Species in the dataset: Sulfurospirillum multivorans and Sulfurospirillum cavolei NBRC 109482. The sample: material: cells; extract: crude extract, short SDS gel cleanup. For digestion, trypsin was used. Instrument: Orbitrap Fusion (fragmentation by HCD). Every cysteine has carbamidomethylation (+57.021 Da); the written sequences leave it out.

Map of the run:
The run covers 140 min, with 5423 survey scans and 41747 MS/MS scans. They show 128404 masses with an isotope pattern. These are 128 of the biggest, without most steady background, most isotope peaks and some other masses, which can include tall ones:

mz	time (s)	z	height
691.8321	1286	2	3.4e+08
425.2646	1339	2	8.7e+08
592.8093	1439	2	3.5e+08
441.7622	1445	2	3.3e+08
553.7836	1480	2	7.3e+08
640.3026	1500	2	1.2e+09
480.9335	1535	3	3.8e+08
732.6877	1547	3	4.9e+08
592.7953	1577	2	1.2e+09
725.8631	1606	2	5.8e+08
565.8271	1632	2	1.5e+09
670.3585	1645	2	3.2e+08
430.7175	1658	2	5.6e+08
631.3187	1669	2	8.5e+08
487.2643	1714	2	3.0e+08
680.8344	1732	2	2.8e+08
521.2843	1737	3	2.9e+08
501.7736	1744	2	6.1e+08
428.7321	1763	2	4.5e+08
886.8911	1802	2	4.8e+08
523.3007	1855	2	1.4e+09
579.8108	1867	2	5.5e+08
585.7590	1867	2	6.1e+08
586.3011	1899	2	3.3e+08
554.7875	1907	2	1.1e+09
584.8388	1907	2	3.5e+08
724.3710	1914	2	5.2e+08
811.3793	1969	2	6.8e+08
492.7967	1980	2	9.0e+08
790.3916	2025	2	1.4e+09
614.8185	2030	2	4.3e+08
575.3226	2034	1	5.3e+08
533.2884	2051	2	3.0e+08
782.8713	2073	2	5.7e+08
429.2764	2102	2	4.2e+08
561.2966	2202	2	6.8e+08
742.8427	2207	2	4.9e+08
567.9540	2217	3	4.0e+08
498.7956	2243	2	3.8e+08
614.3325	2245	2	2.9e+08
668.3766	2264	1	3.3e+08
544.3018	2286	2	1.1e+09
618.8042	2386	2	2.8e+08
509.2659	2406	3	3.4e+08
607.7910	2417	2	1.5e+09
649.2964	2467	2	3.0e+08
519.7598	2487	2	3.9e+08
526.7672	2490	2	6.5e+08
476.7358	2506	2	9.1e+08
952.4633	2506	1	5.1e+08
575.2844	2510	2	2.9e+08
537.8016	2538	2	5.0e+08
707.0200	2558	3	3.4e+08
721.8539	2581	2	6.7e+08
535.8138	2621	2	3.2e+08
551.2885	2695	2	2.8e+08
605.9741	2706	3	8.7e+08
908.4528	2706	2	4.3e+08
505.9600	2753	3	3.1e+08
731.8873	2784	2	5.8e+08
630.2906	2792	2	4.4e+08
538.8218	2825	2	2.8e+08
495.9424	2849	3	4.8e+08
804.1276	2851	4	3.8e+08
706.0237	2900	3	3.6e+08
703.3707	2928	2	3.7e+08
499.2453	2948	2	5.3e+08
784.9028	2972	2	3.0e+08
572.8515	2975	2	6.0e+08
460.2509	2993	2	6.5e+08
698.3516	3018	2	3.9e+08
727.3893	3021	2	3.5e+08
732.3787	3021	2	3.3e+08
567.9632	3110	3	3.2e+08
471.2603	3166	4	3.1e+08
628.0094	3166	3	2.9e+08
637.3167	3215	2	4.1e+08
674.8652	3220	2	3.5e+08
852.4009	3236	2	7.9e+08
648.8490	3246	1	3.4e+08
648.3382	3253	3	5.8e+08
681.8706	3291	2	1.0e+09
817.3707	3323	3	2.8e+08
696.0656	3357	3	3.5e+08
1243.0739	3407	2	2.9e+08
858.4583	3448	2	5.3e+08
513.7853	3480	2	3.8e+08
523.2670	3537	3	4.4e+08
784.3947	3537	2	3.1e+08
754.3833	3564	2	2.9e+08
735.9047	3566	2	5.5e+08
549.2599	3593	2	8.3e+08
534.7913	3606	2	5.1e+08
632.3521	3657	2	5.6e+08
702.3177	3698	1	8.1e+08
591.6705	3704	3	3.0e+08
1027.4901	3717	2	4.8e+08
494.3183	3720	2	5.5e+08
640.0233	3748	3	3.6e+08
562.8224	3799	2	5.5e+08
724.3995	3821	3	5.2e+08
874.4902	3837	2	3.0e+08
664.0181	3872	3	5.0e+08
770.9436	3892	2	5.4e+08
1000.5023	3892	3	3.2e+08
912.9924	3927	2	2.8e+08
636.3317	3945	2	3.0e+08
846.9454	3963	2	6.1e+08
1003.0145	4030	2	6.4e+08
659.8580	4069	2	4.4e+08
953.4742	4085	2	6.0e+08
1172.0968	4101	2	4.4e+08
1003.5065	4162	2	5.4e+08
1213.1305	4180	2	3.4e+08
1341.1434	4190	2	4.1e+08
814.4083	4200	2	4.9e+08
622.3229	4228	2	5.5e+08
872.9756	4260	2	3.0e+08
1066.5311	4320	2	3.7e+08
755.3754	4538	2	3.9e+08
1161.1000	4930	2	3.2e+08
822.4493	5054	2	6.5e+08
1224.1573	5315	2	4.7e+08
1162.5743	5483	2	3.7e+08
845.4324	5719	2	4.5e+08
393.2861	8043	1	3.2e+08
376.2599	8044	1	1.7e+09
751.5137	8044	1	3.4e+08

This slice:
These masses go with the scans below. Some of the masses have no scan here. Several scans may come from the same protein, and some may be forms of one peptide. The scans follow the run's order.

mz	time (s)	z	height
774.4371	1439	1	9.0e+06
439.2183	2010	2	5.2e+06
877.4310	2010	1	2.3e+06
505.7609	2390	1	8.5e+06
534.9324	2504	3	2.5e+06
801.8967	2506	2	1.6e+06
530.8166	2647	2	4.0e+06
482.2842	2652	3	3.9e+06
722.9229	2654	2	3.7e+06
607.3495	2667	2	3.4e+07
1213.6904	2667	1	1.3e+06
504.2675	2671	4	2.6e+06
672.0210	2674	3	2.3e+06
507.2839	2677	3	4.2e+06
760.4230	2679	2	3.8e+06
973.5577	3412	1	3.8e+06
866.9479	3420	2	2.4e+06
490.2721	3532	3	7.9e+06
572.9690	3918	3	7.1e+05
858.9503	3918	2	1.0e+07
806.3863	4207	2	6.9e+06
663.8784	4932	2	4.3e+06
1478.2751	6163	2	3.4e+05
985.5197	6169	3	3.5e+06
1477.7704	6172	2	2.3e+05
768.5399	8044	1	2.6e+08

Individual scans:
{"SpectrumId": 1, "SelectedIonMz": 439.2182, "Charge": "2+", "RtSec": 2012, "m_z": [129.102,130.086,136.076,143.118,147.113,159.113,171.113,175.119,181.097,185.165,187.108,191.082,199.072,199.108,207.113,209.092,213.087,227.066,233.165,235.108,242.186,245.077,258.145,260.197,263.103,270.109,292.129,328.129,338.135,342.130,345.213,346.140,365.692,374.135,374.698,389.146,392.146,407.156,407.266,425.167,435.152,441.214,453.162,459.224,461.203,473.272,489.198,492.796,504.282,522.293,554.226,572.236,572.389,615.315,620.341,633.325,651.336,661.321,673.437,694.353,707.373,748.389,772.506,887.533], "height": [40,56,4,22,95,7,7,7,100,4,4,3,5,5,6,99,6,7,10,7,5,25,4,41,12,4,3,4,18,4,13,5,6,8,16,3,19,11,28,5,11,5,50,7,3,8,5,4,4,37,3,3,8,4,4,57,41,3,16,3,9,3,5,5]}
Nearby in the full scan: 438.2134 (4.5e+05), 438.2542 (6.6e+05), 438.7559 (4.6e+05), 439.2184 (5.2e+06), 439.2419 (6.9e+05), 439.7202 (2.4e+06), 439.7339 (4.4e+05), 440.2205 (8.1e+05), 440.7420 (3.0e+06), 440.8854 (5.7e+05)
Putative IDs:
#1 EPEDFIK: 99%
Ions assigned:
* 147.113 = y1
* 260.197 = y2
* 407.266 = y3
* 522.293 = y4
* 651.336 = y5
* 748.389 = y6
* 374.698 = y6²⁺
* 129.102 = y1-H2O
* 130.086 = y1-NH3
* 242.186 = y2-H2O
* 504.282 = y4-H2O
* 633.325 = y5-H2O
* 365.692 = y6-H2O²⁺
* 209.092 = b2-H2O
* 338.135 = b3-H2O
* 453.162 = b4-H2O
* 199.108 = a2
* 227.066 = ED-H2O internal
* 235.108 = DF-CO internal
* 245.077 = ED internal
* 263.103 = DF internal
* 342.130 = PED internal
* 374.135 = EDF-H2O internal
* 392.146 = EDF internal
* 489.198 = PEDF internal
Probable second peptide in the scan: GLSFGAPTK, 2+, precursor 439.24. Ions: b2 171.113, b3 258.145, y3 345.213, y5 473.272, y6 620.341, y7 707.373

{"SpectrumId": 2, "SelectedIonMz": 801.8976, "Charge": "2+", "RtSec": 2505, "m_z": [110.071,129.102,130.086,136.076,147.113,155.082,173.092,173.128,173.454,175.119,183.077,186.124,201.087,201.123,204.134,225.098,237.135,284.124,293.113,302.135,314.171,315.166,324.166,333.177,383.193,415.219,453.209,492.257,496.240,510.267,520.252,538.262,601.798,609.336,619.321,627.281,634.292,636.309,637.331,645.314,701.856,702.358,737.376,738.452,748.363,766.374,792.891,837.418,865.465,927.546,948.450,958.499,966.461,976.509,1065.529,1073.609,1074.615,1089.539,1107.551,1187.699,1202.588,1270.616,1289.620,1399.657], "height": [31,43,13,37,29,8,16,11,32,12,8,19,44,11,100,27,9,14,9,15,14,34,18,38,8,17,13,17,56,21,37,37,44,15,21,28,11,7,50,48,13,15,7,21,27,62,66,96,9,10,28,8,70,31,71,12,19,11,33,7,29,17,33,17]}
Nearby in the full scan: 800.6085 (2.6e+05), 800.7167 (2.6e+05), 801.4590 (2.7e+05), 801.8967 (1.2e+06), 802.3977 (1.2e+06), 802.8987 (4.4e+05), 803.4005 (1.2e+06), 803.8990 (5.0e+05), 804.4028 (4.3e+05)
Putative IDs:
#1 EAISHVEPLMYEGK: 99%
Ions assigned:
* 147.113 = y1
* 204.134 = y2
* 333.177 = y3
* 496.240 = y4
* 627.281 = y5
* 837.418 = y7
* 966.461 = y8
* 1065.529 = y9
* 1202.588 = y10
* 601.798 = y10²⁺
* 1289.620 = y11
* 645.314 = y11²⁺
* 701.856 = y12²⁺
* 737.376 = y13²⁺
* 201.087 = b2
* 314.171 = b3
* 538.262 = b5
* 637.331 = b6
* 766.374 = b7
* 976.509 = b9
* 1107.551 = b10
* 1270.616 = b11
* 1399.657 = b12
* 129.102 = y1-H2O
* 130.086 = y1-NH3
* 186.124 = y2-H2O
* 315.166 = y3-H2O
* 948.450 = y8-H2O
* 636.309 = y11-H2O²⁺
* 183.077 = b2-H2O
* 383.193 = b4-H2O
* 520.252 = b5-H2O
* 619.321 = b6-H2O
* 748.363 = b7-H2O
* 958.499 = b9-H2O
* 1089.539 = b10-H2O
* 173.092 = a2
* 510.267 = a5
* 609.336 = a6
* 792.891 = prec-H2O²⁺
* 173.128 = IS-CO internal
* 201.123 = IS internal
* 225.098 = SH internal
* 237.135 = HV internal
* 293.113 = YE internal
* 324.166 = SHV internal
* 453.209 = SHVE internal
* 634.292 = PLMYE internal
* 110.071 = H immonium
* 136.076 = Y immonium
* 702.358 = y12²⁺ 13C

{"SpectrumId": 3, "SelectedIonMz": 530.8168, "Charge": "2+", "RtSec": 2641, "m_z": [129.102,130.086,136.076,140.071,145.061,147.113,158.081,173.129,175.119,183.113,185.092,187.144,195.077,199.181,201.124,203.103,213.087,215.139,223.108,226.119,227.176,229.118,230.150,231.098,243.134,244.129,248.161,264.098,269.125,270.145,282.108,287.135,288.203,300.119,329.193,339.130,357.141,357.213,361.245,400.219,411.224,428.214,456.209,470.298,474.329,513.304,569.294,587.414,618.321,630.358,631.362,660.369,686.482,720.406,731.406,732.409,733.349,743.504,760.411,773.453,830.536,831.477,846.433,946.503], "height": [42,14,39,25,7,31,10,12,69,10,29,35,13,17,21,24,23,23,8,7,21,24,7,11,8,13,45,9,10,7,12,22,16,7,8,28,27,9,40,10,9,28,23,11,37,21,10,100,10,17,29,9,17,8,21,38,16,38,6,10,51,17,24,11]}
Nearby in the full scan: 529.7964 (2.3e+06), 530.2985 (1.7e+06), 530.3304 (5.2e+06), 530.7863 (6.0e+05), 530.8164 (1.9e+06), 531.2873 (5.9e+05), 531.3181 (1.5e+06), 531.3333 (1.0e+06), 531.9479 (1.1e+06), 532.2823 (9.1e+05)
Putative IDs:
#1 ETSGVLLLTK: 99%
Ions assigned:
* 147.113 = y1
* 248.161 = y2
* 361.245 = y3
* 474.329 = y4
* 587.414 = y5
* 686.482 = y6
* 743.504 = y7
* 830.536 = y8
* 231.098 = b2
* 129.102 = y1-H2O
* 130.086 = y1-NH3
* 230.150 = y2-H2O
* 213.087 = b2-H2O
* 300.119 = b3-H2O
* 357.141 = b4-H2O
* 456.209 = b5-H2O
* 569.294 = b6-H2O
* 203.103 = a2
* 226.119 = SGV-H2O internal
* 244.129 = SGV internal
* 357.213 = SGVL internal

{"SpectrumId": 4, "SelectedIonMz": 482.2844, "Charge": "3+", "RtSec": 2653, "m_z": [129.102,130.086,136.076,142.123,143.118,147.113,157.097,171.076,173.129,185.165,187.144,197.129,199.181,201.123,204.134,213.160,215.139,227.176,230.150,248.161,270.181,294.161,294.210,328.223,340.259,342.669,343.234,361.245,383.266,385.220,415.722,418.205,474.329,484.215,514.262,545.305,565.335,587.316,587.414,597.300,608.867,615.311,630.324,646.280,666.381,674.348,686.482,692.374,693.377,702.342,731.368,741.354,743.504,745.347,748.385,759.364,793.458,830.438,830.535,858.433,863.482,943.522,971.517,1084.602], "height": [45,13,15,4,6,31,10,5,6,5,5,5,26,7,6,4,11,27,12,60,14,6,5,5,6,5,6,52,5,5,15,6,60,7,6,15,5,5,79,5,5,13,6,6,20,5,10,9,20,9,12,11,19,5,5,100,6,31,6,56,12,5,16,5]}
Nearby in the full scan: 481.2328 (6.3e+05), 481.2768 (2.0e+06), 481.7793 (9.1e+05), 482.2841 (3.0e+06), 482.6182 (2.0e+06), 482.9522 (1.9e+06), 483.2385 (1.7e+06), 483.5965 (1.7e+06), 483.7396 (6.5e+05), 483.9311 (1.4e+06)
Against scan 3, this peptide measures about 384.21 Da heavier. Recurring here: scan 3's y1, y2, y3, y4, y5, y6, y7 and y8. Moved by the same mass: scan 3's b2 to 615.311 (b5 here).
Putative IDs:
#1 LDRETSGVLLLTK: 99%
Ions assigned:
* 147.113 = y1
* 248.161 = y2
* 361.245 = y3
* 474.329 = y4
* 587.414 = y5
* 294.210 = y5²⁺
* 686.482 = y6
* 743.504 = y7
* 830.535 = y8
* 608.867 = y11²⁺
* 666.381 = y12²⁺
* 385.220 = b3
* 514.262 = b4
* 615.311 = b5
* 702.342 = b6
* 759.364 = b7
* 858.433 = b8
* 971.517 = b9
* 1084.602 = b10
* 129.102 = y1-H2O
* 130.086 = y1-NH3
* 230.150 = y2-H2O
* 343.234 = y3-H2O
* 597.300 = b5-H2O
* 342.669 = b6-H2O²⁺
* 741.354 = b7-H2O
* 201.123 = a2
* 587.316 = a5
* 674.348 = a6
* 731.368 = a7
* 830.438 = a8
* 943.522 = a9
* 157.097 = GV internal
* 185.165 = VL-CO internal
* 187.144 = LT-CO internal
* 197.129 = LT-H2O internal
* 199.181 = LL-CO internal
* 213.160 = VL internal
* 215.139 = LT internal
* 227.176 = LL internal
* 270.181 = GVL internal
* 328.223 = LLT internal
* 340.259 = LLL internal
* 383.266 = GVLL internal

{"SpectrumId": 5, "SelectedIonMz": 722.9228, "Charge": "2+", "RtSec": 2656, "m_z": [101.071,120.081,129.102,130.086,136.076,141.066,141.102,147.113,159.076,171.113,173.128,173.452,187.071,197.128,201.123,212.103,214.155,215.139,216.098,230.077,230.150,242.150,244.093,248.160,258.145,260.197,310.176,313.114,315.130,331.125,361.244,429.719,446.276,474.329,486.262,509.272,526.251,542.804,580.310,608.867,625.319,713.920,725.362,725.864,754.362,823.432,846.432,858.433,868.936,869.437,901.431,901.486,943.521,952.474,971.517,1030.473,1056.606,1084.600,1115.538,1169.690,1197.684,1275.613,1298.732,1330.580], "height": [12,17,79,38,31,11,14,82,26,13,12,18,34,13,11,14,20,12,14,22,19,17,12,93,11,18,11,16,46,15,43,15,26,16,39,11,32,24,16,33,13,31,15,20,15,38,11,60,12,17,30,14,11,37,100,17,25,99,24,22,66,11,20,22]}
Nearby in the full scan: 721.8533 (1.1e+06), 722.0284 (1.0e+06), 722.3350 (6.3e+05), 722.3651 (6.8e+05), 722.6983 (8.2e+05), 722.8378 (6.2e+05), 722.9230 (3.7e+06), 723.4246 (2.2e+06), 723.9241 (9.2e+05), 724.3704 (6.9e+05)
Same neutral mass as scan 4, at another charge and at about the same time. The peaks in common include scan 4's b8, b9, b10, y1, y2, y3, y4 and y11²⁺.
Putative IDs:
#1 LDRETSGVLLLTK: 99%
Ions assigned:
* 147.113 = y1
* 248.160 = y2
* 361.244 = y3
* 474.329 = y4
* 608.867 = y11²⁺
* 858.433 = b8
* 429.719 = b8²⁺
* 971.517 = b9
* 486.262 = b9²⁺
* 1084.600 = b10
* 542.804 = b10²⁺
* 1197.684 = b11
* 1298.732 = b12
* 129.102 = y1-H2O
* 130.086 = y1-NH3
* 230.150 = y2-H2O
* 201.123 = a2
* 943.521 = a9
* 1056.606 = a10
* 1169.690 = a11
* 713.920 = prec-H2O²⁺
* 197.128 = LT-H2O internal
* 215.139 = LT internal

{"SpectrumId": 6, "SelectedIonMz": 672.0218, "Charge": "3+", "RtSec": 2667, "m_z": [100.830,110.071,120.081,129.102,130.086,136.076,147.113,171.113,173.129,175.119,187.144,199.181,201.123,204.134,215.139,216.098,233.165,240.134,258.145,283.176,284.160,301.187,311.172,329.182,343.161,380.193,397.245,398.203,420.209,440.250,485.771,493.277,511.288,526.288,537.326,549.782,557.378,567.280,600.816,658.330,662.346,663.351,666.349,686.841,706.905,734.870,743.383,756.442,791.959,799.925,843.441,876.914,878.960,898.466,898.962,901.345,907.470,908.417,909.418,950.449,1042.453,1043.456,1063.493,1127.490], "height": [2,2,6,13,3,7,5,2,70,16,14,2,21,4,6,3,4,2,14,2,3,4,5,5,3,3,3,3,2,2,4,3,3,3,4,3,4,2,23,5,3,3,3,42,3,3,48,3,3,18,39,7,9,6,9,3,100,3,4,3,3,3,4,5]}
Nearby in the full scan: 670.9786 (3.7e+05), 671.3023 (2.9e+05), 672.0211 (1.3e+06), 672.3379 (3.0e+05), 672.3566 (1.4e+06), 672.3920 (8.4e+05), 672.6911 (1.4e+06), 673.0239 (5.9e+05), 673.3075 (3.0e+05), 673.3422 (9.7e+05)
Putative IDs:
#1 SIGASILGDTEYGGRPHKR: 99%
Ions assigned:
* 175.119 = y1
* 537.326 = y4
* 485.771 = y8²⁺
* 600.816 = y10²⁺
* 658.330 = y11²⁺
* 686.841 = y12²⁺
* 743.383 = y13²⁺
* 799.925 = y14²⁺
* 843.441 = y15²⁺
* 878.960 = y16²⁺
* 907.470 = y17²⁺
* 201.123 = b2
* 258.145 = b3
* 329.182 = b4
* 734.870 = y13-NH3²⁺
* 898.466 = y17-H2O²⁺
* 898.962 = y17-NH3²⁺
* 240.134 = b3-H2O
* 311.172 = b4-H2O
* 398.203 = b5-H2O
* 511.288 = b6-H2O
* 173.129 = a2
* 301.187 = a4
* 666.349 = prec-NH3³⁺
* 171.113 = IG internal
* 216.098 = GAS internal
* 110.071 = H immonium
* 136.076 = Y immonium

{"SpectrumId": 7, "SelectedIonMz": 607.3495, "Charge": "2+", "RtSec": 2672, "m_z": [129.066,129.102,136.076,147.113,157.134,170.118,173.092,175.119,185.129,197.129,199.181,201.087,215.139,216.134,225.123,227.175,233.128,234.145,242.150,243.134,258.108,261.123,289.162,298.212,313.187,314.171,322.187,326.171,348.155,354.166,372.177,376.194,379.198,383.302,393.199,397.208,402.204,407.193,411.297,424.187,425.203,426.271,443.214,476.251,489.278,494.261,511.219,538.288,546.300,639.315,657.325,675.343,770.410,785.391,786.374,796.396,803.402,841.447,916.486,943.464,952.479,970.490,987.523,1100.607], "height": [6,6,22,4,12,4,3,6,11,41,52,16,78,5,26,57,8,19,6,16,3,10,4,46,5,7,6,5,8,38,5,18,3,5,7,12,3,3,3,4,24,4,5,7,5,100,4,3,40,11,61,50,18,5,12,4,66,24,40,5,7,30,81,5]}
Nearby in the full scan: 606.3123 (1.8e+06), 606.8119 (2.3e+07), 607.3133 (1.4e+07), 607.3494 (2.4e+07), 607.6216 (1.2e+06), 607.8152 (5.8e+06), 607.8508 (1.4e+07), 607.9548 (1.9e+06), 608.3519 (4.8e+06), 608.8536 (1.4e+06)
Putative IDs:
#1 LLALQEGISNR: 99%
Ions assigned:
* 175.119 = y1
* 289.162 = y2
* 376.194 = y3
* 489.278 = y4
* 546.300 = y5
* 675.343 = y6
* 803.402 = y7
* 402.204 = y7²⁺
* 916.486 = y8
* 987.523 = y9
* 494.261 = y9²⁺
* 1100.607 = y10
* 227.175 = b2
* 298.212 = b3
* 411.297 = b4
* 657.325 = y6-H2O
* 785.391 = y7-H2O
* 786.374 = y7-NH3
* 393.199 = y7-H2O²⁺
* 970.490 = y9-NH3
* 199.181 = a2
* 383.302 = a4
* 157.134 = LA-CO internal
* 185.129 = LA internal
* 242.150 = LQ internal
* 258.108 = QE internal
* 313.187 = ALQ internal
* 426.271 = LALQ internal
Probable second peptide in the scan: EIEAIYPYSK, 2+, precursor 606.81. Ions: y1 147.113, y2 234.145, b2 243.134, b3 372.177, y3 397.208, b4 443.214, y6 770.410, y7 841.447

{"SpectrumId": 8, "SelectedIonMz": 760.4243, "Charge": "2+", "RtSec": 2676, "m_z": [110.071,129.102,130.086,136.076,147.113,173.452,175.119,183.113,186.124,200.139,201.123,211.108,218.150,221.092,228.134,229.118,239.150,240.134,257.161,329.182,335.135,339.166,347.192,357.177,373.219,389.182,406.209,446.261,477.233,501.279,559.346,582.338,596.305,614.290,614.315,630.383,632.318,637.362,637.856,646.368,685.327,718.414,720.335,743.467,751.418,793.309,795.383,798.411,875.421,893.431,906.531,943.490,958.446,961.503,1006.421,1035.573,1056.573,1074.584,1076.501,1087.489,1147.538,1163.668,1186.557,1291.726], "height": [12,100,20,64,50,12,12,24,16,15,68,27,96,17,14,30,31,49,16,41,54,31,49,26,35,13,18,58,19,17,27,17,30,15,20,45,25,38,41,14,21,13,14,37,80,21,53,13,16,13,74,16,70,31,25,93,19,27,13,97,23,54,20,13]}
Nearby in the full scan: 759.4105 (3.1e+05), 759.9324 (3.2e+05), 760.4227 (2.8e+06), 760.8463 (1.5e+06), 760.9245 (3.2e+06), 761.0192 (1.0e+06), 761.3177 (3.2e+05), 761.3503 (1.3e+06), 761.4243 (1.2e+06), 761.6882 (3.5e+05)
Putative IDs:
#1 EVQKEYLAIVEAK: 99%
Ions assigned:
* 147.113 = y1
* 218.150 = y2
* 347.192 = y3
* 446.261 = y4
* 559.346 = y5
* 630.383 = y6
* 743.467 = y7
* 906.531 = y8
* 1035.573 = y9
* 1163.668 = y10
* 582.338 = y10²⁺
* 1291.726 = y11
* 646.368 = y11²⁺
* 229.118 = b2
* 357.177 = b3
* 614.315 = b5
* 961.503 = b8
* 1074.584 = b9
* 129.102 = y1-H2O
* 130.086 = y1-NH3
* 200.139 = y2-H2O
* 637.362 = y11-H2O²⁺
* 637.856 = y11-NH3²⁺
* 211.108 = b2-H2O
* 339.166 = b3-H2O
* 596.305 = b5-H2O
* 943.490 = b8-H2O
* 1056.573 = b9-H2O
* 201.123 = a2
* 329.182 = a3
* 751.418 = prec-H2O²⁺
* 228.134 = VQ internal
* 257.161 = QK internal
* 477.233 = EYLA internal
* 136.076 = Y immonium

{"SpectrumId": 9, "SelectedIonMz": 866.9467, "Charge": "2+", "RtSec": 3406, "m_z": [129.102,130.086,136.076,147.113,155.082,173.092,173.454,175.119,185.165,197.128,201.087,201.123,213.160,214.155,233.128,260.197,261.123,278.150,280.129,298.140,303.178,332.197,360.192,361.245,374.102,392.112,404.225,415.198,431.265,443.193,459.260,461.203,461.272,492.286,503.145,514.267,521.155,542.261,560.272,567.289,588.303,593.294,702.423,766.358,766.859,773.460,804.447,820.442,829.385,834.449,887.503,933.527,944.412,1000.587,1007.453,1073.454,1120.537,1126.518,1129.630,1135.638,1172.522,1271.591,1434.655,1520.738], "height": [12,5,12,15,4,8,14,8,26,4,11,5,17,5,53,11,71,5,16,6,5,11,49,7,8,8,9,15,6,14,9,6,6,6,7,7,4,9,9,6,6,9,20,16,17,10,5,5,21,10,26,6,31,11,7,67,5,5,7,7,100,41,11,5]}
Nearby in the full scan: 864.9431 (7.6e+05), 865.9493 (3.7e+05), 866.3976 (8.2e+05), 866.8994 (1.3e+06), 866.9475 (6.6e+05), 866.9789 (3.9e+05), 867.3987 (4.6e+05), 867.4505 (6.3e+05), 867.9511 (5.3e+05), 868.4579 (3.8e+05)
Putative IDs:
#1 IVEDM(ox)EINAPIMTIK: 99%
Ions assigned:
* 147.113 = y1
* 260.197 = y2
* 361.245 = y3
* 492.286 = y4
* 702.423 = y6
* 773.460 = y7
* 887.503 = y8
* 1000.587 = y9
* 1129.630 = y10
* 1520.738 = y13
* 213.160 = b2
* 129.102 = y1-H2O
* 130.086 = y1-NH3
* 185.165 = a2

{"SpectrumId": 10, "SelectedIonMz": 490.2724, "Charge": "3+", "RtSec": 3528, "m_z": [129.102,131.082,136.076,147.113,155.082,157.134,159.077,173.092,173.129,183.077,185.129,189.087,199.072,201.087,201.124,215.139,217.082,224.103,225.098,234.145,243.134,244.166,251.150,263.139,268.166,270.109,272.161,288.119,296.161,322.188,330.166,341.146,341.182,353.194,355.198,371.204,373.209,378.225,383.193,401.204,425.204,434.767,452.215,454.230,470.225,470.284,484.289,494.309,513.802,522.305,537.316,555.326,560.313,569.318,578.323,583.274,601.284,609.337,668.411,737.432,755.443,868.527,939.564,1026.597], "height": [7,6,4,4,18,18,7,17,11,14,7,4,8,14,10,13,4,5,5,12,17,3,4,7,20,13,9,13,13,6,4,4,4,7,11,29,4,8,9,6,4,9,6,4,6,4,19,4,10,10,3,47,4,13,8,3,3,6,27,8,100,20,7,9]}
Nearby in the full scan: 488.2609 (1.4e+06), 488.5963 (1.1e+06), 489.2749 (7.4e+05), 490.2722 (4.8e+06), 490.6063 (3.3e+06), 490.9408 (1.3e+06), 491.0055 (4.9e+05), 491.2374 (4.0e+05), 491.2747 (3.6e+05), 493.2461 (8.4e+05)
Putative IDs:
#1 EAIESAISLALHSK: 99%
Ions assigned:
* 147.113 = y1
* 234.145 = y2
* 371.204 = y3
* 484.289 = y4
* 555.326 = y5
* 668.411 = y6
* 755.443 = y7
* 378.225 = y7²⁺
* 868.527 = y8
* 434.767 = y8²⁺
* 939.564 = y9
* 470.284 = y9²⁺
* 1026.597 = y10
* 513.802 = y10²⁺
* 578.323 = y11²⁺
* 201.087 = b2
* 601.284 = b6
* 129.102 = y1-H2O
* 353.194 = y3-H2O
* 537.316 = y5-H2O
* 737.432 = y7-H2O
* 569.318 = y11-H2O²⁺
* 183.077 = b2-H2O
* 296.161 = b3-H2O
* 425.204 = b4-H2O
* 583.274 = b6-H2O
* 609.337 = b12-H2O²⁺
* 173.092 = a2
* 131.082 = SA-CO internal
* 157.134 = AI-CO internal
* 159.077 = SA internal
* 173.129 = IS-CO internal
* 185.129 = AI internal
* 189.087 = ES-CO internal
* 199.072 = ES-H2O internal
* 201.124 = IS internal
* 215.139 = IE-CO internal
* 217.082 = ES internal
* 225.098 = HS internal
* 243.134 = IE internal
* 251.150 = LH internal
* 270.109 = ESA-H2O internal
* 272.161 = SAI internal
* 288.119 = ESA internal
* 322.188 = ALH internal
* 330.166 = IES internal
* 401.204 = AIES internal

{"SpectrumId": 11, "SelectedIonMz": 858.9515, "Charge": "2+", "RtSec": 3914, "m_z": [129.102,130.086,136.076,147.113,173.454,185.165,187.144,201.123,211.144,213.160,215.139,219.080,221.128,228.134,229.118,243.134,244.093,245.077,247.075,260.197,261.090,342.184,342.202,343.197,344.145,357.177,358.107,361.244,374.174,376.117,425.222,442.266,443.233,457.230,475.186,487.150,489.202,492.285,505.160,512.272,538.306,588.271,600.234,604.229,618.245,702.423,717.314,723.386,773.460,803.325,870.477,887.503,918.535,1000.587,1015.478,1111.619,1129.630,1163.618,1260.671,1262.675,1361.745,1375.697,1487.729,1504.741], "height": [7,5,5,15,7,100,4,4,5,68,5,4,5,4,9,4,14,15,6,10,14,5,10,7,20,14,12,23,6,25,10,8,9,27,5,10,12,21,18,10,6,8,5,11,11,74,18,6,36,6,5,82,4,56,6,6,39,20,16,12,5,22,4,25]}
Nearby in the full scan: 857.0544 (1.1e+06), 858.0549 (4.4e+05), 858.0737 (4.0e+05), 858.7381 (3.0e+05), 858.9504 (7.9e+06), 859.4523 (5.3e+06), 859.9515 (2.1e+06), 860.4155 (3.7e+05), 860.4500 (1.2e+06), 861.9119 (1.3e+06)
Against scan 9, the neutral mass is about 15.99 Da lighter. The peaks in common include that scan's y2, y3, y4, y6, y7, y8, y9 and y10. Shifted by that mass: that scan's y13 to 1504.741.
Putative IDs:
#1 IVEDMEINAPIMTIK: 99%
Ions assigned:
* 147.113 = y1
* 260.197 = y2
* 361.244 = y3
* 492.285 = y4
* 702.423 = y6
* 773.460 = y7
* 887.503 = y8
* 1000.587 = y9
* 1129.630 = y10
* 1260.671 = y11
* 1375.697 = y12
* 1504.741 = y13
* 213.160 = b2
* 342.202 = b3
* 457.230 = b4
* 588.271 = b5
* 717.314 = b6
* 1015.478 = b9
* 129.102 = y1-H2O
* 130.086 = y1-NH3
* 870.477 = y8-NH3
* 1111.619 = y10-H2O
* 185.165 = a2
* 187.144 = TI-CO internal
* 201.123 = VE-CO internal
* 211.144 = PI internal
* 215.139 = TI internal
* 219.080 = DM-CO internal
* 228.134 = IN internal
* 229.118 = VE internal
* 243.134 = EI internal
* 245.077 = ED internal
* 247.075 = DM internal
* 261.090 = ME internal
* 342.184 = PIM internal
* 344.145 = VED internal
* 357.177 = EIN internal
* 358.107 = EDM-H2O internal
* 374.174 = MEI internal
* 376.117 = EDM internal
* 443.233 = PIMT internal
* 475.186 = VEDM internal
* 489.202 = DMEI internal
* 505.160 = EDME internal

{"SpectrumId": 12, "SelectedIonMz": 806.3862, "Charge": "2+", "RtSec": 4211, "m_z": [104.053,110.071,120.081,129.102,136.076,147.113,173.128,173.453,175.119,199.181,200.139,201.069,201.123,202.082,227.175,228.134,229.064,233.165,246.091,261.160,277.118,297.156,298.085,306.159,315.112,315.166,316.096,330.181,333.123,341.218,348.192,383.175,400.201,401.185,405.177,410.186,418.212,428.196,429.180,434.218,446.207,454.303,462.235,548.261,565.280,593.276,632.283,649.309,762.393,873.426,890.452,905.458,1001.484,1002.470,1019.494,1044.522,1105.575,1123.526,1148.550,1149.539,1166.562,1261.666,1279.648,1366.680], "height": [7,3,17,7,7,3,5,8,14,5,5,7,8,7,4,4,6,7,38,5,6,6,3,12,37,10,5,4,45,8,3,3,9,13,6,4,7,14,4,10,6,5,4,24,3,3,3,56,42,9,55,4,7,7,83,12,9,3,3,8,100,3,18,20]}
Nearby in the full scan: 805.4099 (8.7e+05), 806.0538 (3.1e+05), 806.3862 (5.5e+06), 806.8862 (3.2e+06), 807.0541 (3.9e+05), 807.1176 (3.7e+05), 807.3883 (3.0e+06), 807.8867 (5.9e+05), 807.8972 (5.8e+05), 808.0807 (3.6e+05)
Putative IDs:
#1 MNSLFEQLTNQMR: 99%
Ions assigned:
* 175.119 = y1
* 306.159 = y2
* 434.218 = y3
* 548.261 = y4
* 649.309 = y5
* 762.393 = y6
* 890.452 = y7
* 1019.494 = y8
* 1166.562 = y9
* 1279.648 = y10
* 1366.680 = y11
* 246.091 = b2
* 333.123 = b3
* 446.207 = b4
* 593.276 = b5
* 632.283 = y5-NH3
* 873.426 = y7-NH3
* 1001.484 = y8-H2O
* 1002.470 = y8-NH3
* 1148.550 = y9-H2O
* 1149.539 = y9-NH3
* 229.064 = b2-NH3
* 315.112 = b3-H2O
* 316.096 = b3-NH3
* 428.196 = b4-H2O
* 429.180 = b4-NH3
* 418.212 = a4
* 565.280 = a5
* 173.128 = SL-CO internal
* 201.123 = SL internal
* 202.082 = NS internal
* 233.165 = LF-CO internal
* 261.160 = LF internal
* 277.118 = FE internal
* 297.156 = NSL-H2O internal
* 315.166 = NSL internal
* 330.181 = SLF-H2O internal
* 348.192 = SLF internal
* 405.177 = FEQ internal
* 462.235 = NSLF internal
* 104.053 = M immonium
* 120.081 = F immonium

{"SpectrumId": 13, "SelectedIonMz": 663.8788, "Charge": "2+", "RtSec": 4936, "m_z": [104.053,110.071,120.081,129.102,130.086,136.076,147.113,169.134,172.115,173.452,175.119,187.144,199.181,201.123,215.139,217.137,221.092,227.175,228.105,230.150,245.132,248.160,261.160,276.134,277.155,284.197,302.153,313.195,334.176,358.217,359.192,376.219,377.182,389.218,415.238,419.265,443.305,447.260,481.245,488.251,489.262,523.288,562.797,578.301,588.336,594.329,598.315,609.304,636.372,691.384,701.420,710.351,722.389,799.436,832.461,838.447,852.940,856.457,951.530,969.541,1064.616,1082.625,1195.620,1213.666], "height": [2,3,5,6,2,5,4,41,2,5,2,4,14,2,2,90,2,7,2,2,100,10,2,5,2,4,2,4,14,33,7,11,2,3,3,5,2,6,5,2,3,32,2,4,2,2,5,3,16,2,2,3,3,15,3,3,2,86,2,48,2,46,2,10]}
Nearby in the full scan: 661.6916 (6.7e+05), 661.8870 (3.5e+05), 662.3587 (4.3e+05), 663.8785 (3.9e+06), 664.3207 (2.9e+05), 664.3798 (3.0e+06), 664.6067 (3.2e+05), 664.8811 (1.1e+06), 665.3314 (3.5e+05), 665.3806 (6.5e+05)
Putative IDs:
#1 IMLLGYIFQTK: 99%
Ions assigned:
* 147.113 = y1
* 248.160 = y2
* 376.219 = y3
* 523.288 = y4
* 636.372 = y5
* 799.436 = y6
* 856.457 = y7
* 969.541 = y8
* 1082.625 = y9
* 1213.666 = y10
* 245.132 = b2
* 358.217 = b3
* 691.384 = b6
* 951.530 = b8
* 129.102 = y1-H2O
* 130.086 = y1-NH3
* 230.150 = y2-H2O
* 359.192 = y3-NH3
* 838.447 = y7-H2O
* 1064.616 = y9-H2O
* 217.137 = a2
* 199.181 = LL-CO internal
* 221.092 = GY internal
* 227.175 = LL internal
* 261.160 = IF internal
* 276.134 = FQ internal
* 277.155 = YI internal
* 284.197 = LLG internal
* 334.176 = LGY internal
* 377.182 = FQT internal
* 389.218 = IFQ internal
* 415.238 = MLLG internal
* 447.260 = LLGY internal
* 481.245 = GYIF internal
* 104.053 = M immonium
* 120.081 = F immonium
* 136.076 = Y immonium

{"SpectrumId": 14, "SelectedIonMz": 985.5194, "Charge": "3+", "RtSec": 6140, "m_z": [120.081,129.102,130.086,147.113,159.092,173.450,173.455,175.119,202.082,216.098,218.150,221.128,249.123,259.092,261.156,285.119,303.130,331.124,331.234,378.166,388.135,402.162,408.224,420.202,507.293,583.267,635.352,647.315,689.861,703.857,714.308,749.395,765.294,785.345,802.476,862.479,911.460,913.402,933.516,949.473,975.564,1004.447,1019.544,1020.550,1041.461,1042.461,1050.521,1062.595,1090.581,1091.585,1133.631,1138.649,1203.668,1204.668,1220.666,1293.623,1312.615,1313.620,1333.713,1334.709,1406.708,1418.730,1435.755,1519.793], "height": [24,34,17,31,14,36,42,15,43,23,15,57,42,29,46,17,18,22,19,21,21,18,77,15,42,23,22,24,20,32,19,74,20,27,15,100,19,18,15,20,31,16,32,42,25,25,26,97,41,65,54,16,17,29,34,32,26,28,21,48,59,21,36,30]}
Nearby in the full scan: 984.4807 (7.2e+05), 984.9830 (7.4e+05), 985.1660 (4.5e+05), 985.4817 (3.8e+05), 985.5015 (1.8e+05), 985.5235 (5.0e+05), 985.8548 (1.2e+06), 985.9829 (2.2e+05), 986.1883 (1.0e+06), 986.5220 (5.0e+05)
Putative IDs:
#1 NSEATPLHVTWGLITNSASILNQVFNK: 99%
Ions assigned:
* 147.113 = y1
* 261.156 = y2
* 408.224 = y3
* 507.293 = y4
* 635.352 = y5
* 749.395 = y6
* 862.479 = y7
* 975.564 = y8
* 1062.595 = y9
* 1133.631 = y10
* 1220.666 = y11
* 1334.709 = y12
* 1435.755 = y13
* 202.082 = b2
* 331.124 = b3
* 402.162 = b4
* 949.473 = b9
* 1050.521 = b10
* 1293.623 = b12
* 647.315 = b12²⁺
* 1406.708 = b13
* 703.857 = b13²⁺
* 1519.793 = b14
* 911.460 = b17²⁺
* 129.102 = y1-H2O
* 130.086 = y1-NH3
* 1418.730 = y13-NH3
* 303.130 = a3
* 216.098 = TN internal
* 120.081 = F immonium
* 159.092 = W immonium
Probable second peptide in the scan: TFEEEEIASMVEEILAK, 2+, precursor 984.48. Ions: y2 218.150, b2 249.123, y3 331.234, b3 378.166, b6 765.294, y9 1019.544, y10 1090.581, y11 1203.668

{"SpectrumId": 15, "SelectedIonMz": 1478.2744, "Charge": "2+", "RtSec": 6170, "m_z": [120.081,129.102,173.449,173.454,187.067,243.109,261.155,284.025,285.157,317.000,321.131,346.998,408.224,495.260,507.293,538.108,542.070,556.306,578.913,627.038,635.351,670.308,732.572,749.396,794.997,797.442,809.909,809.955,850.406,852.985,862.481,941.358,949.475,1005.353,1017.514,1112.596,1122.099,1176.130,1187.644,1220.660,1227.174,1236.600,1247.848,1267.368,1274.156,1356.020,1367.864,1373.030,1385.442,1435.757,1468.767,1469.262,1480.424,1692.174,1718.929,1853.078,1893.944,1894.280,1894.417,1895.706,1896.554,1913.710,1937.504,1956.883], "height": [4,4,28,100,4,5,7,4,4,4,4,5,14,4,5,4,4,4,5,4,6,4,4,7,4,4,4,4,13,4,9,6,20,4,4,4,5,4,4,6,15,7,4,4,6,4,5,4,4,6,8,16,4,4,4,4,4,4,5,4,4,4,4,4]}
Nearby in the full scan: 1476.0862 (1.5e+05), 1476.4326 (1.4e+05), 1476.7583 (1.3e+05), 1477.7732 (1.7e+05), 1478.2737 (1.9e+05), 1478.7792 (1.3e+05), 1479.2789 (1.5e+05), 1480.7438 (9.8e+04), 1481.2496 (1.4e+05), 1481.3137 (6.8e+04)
Putative IDs:
#1 NSEATPLHVTWGLITNSASILNQVFNK selected as M+1: 85%
Ions assigned:
* 261.155 = y2
* 408.224 = y3
* 507.293 = y4
* 635.351 = y5
* 749.396 = y6
* 862.481 = y7
* 1220.660 = y11
* 1435.757 = y13
* 850.406 = b8
* 949.475 = b9
* 1236.600 = b11
* 1274.156 = b24²⁺
* 129.102 = y1-H2O
* 1112.596 = y20-H2O²⁺
* 1468.767 = prec-H2O²⁺
* 1469.262 = prec-NH3²⁺
* 120.081 = F immonium

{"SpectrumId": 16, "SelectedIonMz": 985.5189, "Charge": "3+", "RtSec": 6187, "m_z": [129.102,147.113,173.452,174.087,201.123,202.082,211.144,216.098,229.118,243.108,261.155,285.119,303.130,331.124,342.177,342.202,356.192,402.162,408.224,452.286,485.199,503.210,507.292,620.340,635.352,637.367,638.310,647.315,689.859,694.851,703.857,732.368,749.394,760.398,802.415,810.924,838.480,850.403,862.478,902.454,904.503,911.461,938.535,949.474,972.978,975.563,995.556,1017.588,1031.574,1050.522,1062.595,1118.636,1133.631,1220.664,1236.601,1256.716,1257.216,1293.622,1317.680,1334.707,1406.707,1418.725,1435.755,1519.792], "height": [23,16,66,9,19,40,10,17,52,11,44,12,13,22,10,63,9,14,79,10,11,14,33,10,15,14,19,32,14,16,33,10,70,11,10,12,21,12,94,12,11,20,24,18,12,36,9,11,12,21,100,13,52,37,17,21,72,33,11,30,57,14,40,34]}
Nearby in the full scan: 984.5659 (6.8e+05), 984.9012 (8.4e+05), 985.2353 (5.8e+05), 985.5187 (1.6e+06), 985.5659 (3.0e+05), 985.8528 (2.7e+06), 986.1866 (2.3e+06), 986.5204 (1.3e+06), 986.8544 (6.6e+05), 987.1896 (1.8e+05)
Same precursor as scan 14. Shared peaks include that scan's y6, y7, y8, y9, y10, y11, y12 and y13.
Putative IDs:
#1 NSEATPLHVTWGLITNSASILNQVFNK: 99%
Ions assigned:
* 147.113 = y1
* 261.155 = y2
* 408.224 = y3
* 507.292 = y4
* 635.352 = y5
* 749.394 = y6
* 862.478 = y7
* 975.563 = y8
* 1062.595 = y9
* 1133.631 = y10
* 1220.664 = y11
* 1334.707 = y12
* 1435.755 = y13
* 202.082 = b2
* 331.124 = b3
* 402.162 = b4
* 503.210 = b5
* 850.403 = b8
* 949.474 = b9
* 1050.522 = b10
* 1236.601 = b11
* 1293.622 = b12
* 647.315 = b12²⁺
* 1406.707 = b13
* 703.857 = b13²⁺
* 1519.792 = b14
* 760.398 = b14²⁺
* 810.924 = b15²⁺
* 911.461 = b17²⁺
* 129.102 = y1-H2O
* 732.368 = y6-NH3
* 1317.680 = y12-NH3
* 1418.725 = y13-NH3
* 485.199 = b5-H2O
* 638.310 = b12-H2O²⁺
* 694.851 = b13-H2O²⁺
* 802.415 = b15-NH3²⁺
* 902.454 = b17-H2O²⁺
* 174.087 = a2
* 303.130 = a3
* 201.123 = VT internal
* 211.144 = PL internal
* 216.098 = TN internal
* 243.108 = NQ internal
* 342.177 = NQV internal
* 356.192 = LNQ internal

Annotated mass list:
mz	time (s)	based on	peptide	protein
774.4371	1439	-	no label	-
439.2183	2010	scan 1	EPEDFIK	RNA pseudouridylate synthase (A0AA86E0C1)
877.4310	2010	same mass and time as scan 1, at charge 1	EPEDFIK	RNA pseudouridylate synthase (A0AA86E0C1)
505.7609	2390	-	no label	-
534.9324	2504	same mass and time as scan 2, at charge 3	EAISHVEPLMYEGK	RNA pseudouridylate synthase (A0AA86E0C1)
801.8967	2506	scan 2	EAISHVEPLMYEGK	RNA pseudouridylate synthase (A0AA86E0C1)
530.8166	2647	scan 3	ETSGVLLLTK	RNA pseudouridylate synthase (A0AA86E0C1)
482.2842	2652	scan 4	LDRETSGVLLLTK	RNA pseudouridylate synthase (A0AA86E0C1)
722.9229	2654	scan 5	LDRETSGVLLLTK	RNA pseudouridylate synthase (A0AA86E0C1)
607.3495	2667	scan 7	LLALQEGISNR	RNA pseudouridylate synthase (A0AA86E0C1)
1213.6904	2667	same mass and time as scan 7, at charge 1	LLALQEGISNR	RNA pseudouridylate synthase (A0AA86E0C1)
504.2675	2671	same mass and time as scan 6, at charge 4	SIGASILGDTEYGGRPHKR	RNA pseudouridylate synthase (A0AA86E0C1)
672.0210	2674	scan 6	SIGASILGDTEYGGRPHKR	RNA pseudouridylate synthase (A0AA86E0C1)
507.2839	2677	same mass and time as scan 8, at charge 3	EVQKEYLAIVEAK	RNA pseudouridylate synthase (A0AA86E0C1)
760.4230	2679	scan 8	EVQKEYLAIVEAK	RNA pseudouridylate synthase (A0AA86E0C1)
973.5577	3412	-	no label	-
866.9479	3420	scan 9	IVEDM(ox)EINAPIMTIK	RNA pseudouridylate synthase (A0AA86E0C1)
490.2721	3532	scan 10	EAIESAISLALHSK	clpB
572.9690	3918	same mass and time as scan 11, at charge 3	IVEDMEINAPIMTIK	RNA pseudouridylate synthase (A0AA86E0C1)
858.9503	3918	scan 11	IVEDMEINAPIMTIK	RNA pseudouridylate synthase (A0AA86E0C1)
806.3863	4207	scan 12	MNSLFEQLTNQMR	clpB
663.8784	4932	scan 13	IMLLGYIFQTK	RNA pseudouridylate synthase (A0AA86E0C1)
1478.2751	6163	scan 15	NSEATPLHVTWGLITNSASILNQVFNK selected as M+1	clpB
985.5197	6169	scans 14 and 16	NSEATPLHVTWGLITNSASILNQVFNK	clpB
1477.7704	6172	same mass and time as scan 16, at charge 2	NSEATPLHVTWGLITNSASILNQVFNK	clpB
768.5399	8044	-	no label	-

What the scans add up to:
- Scans 1, 2, 3, 4, 5, 6, 7, 8, 9, 11 and 13: 9 peptides of RNA pseudouridylate synthase (SMUL_2292, A0AA86E0C1). These scans cover residues 7-17, 91-103, 119-146, 161-174, 196-214 and 222-239 of its 242 residues.
- Scans 10, 12, 14, 15 and 16: 3 peptides of Chaperone protein ClpB (clpB, A0AA86AP25). These scans cover residues 1-54 of its 857 residues.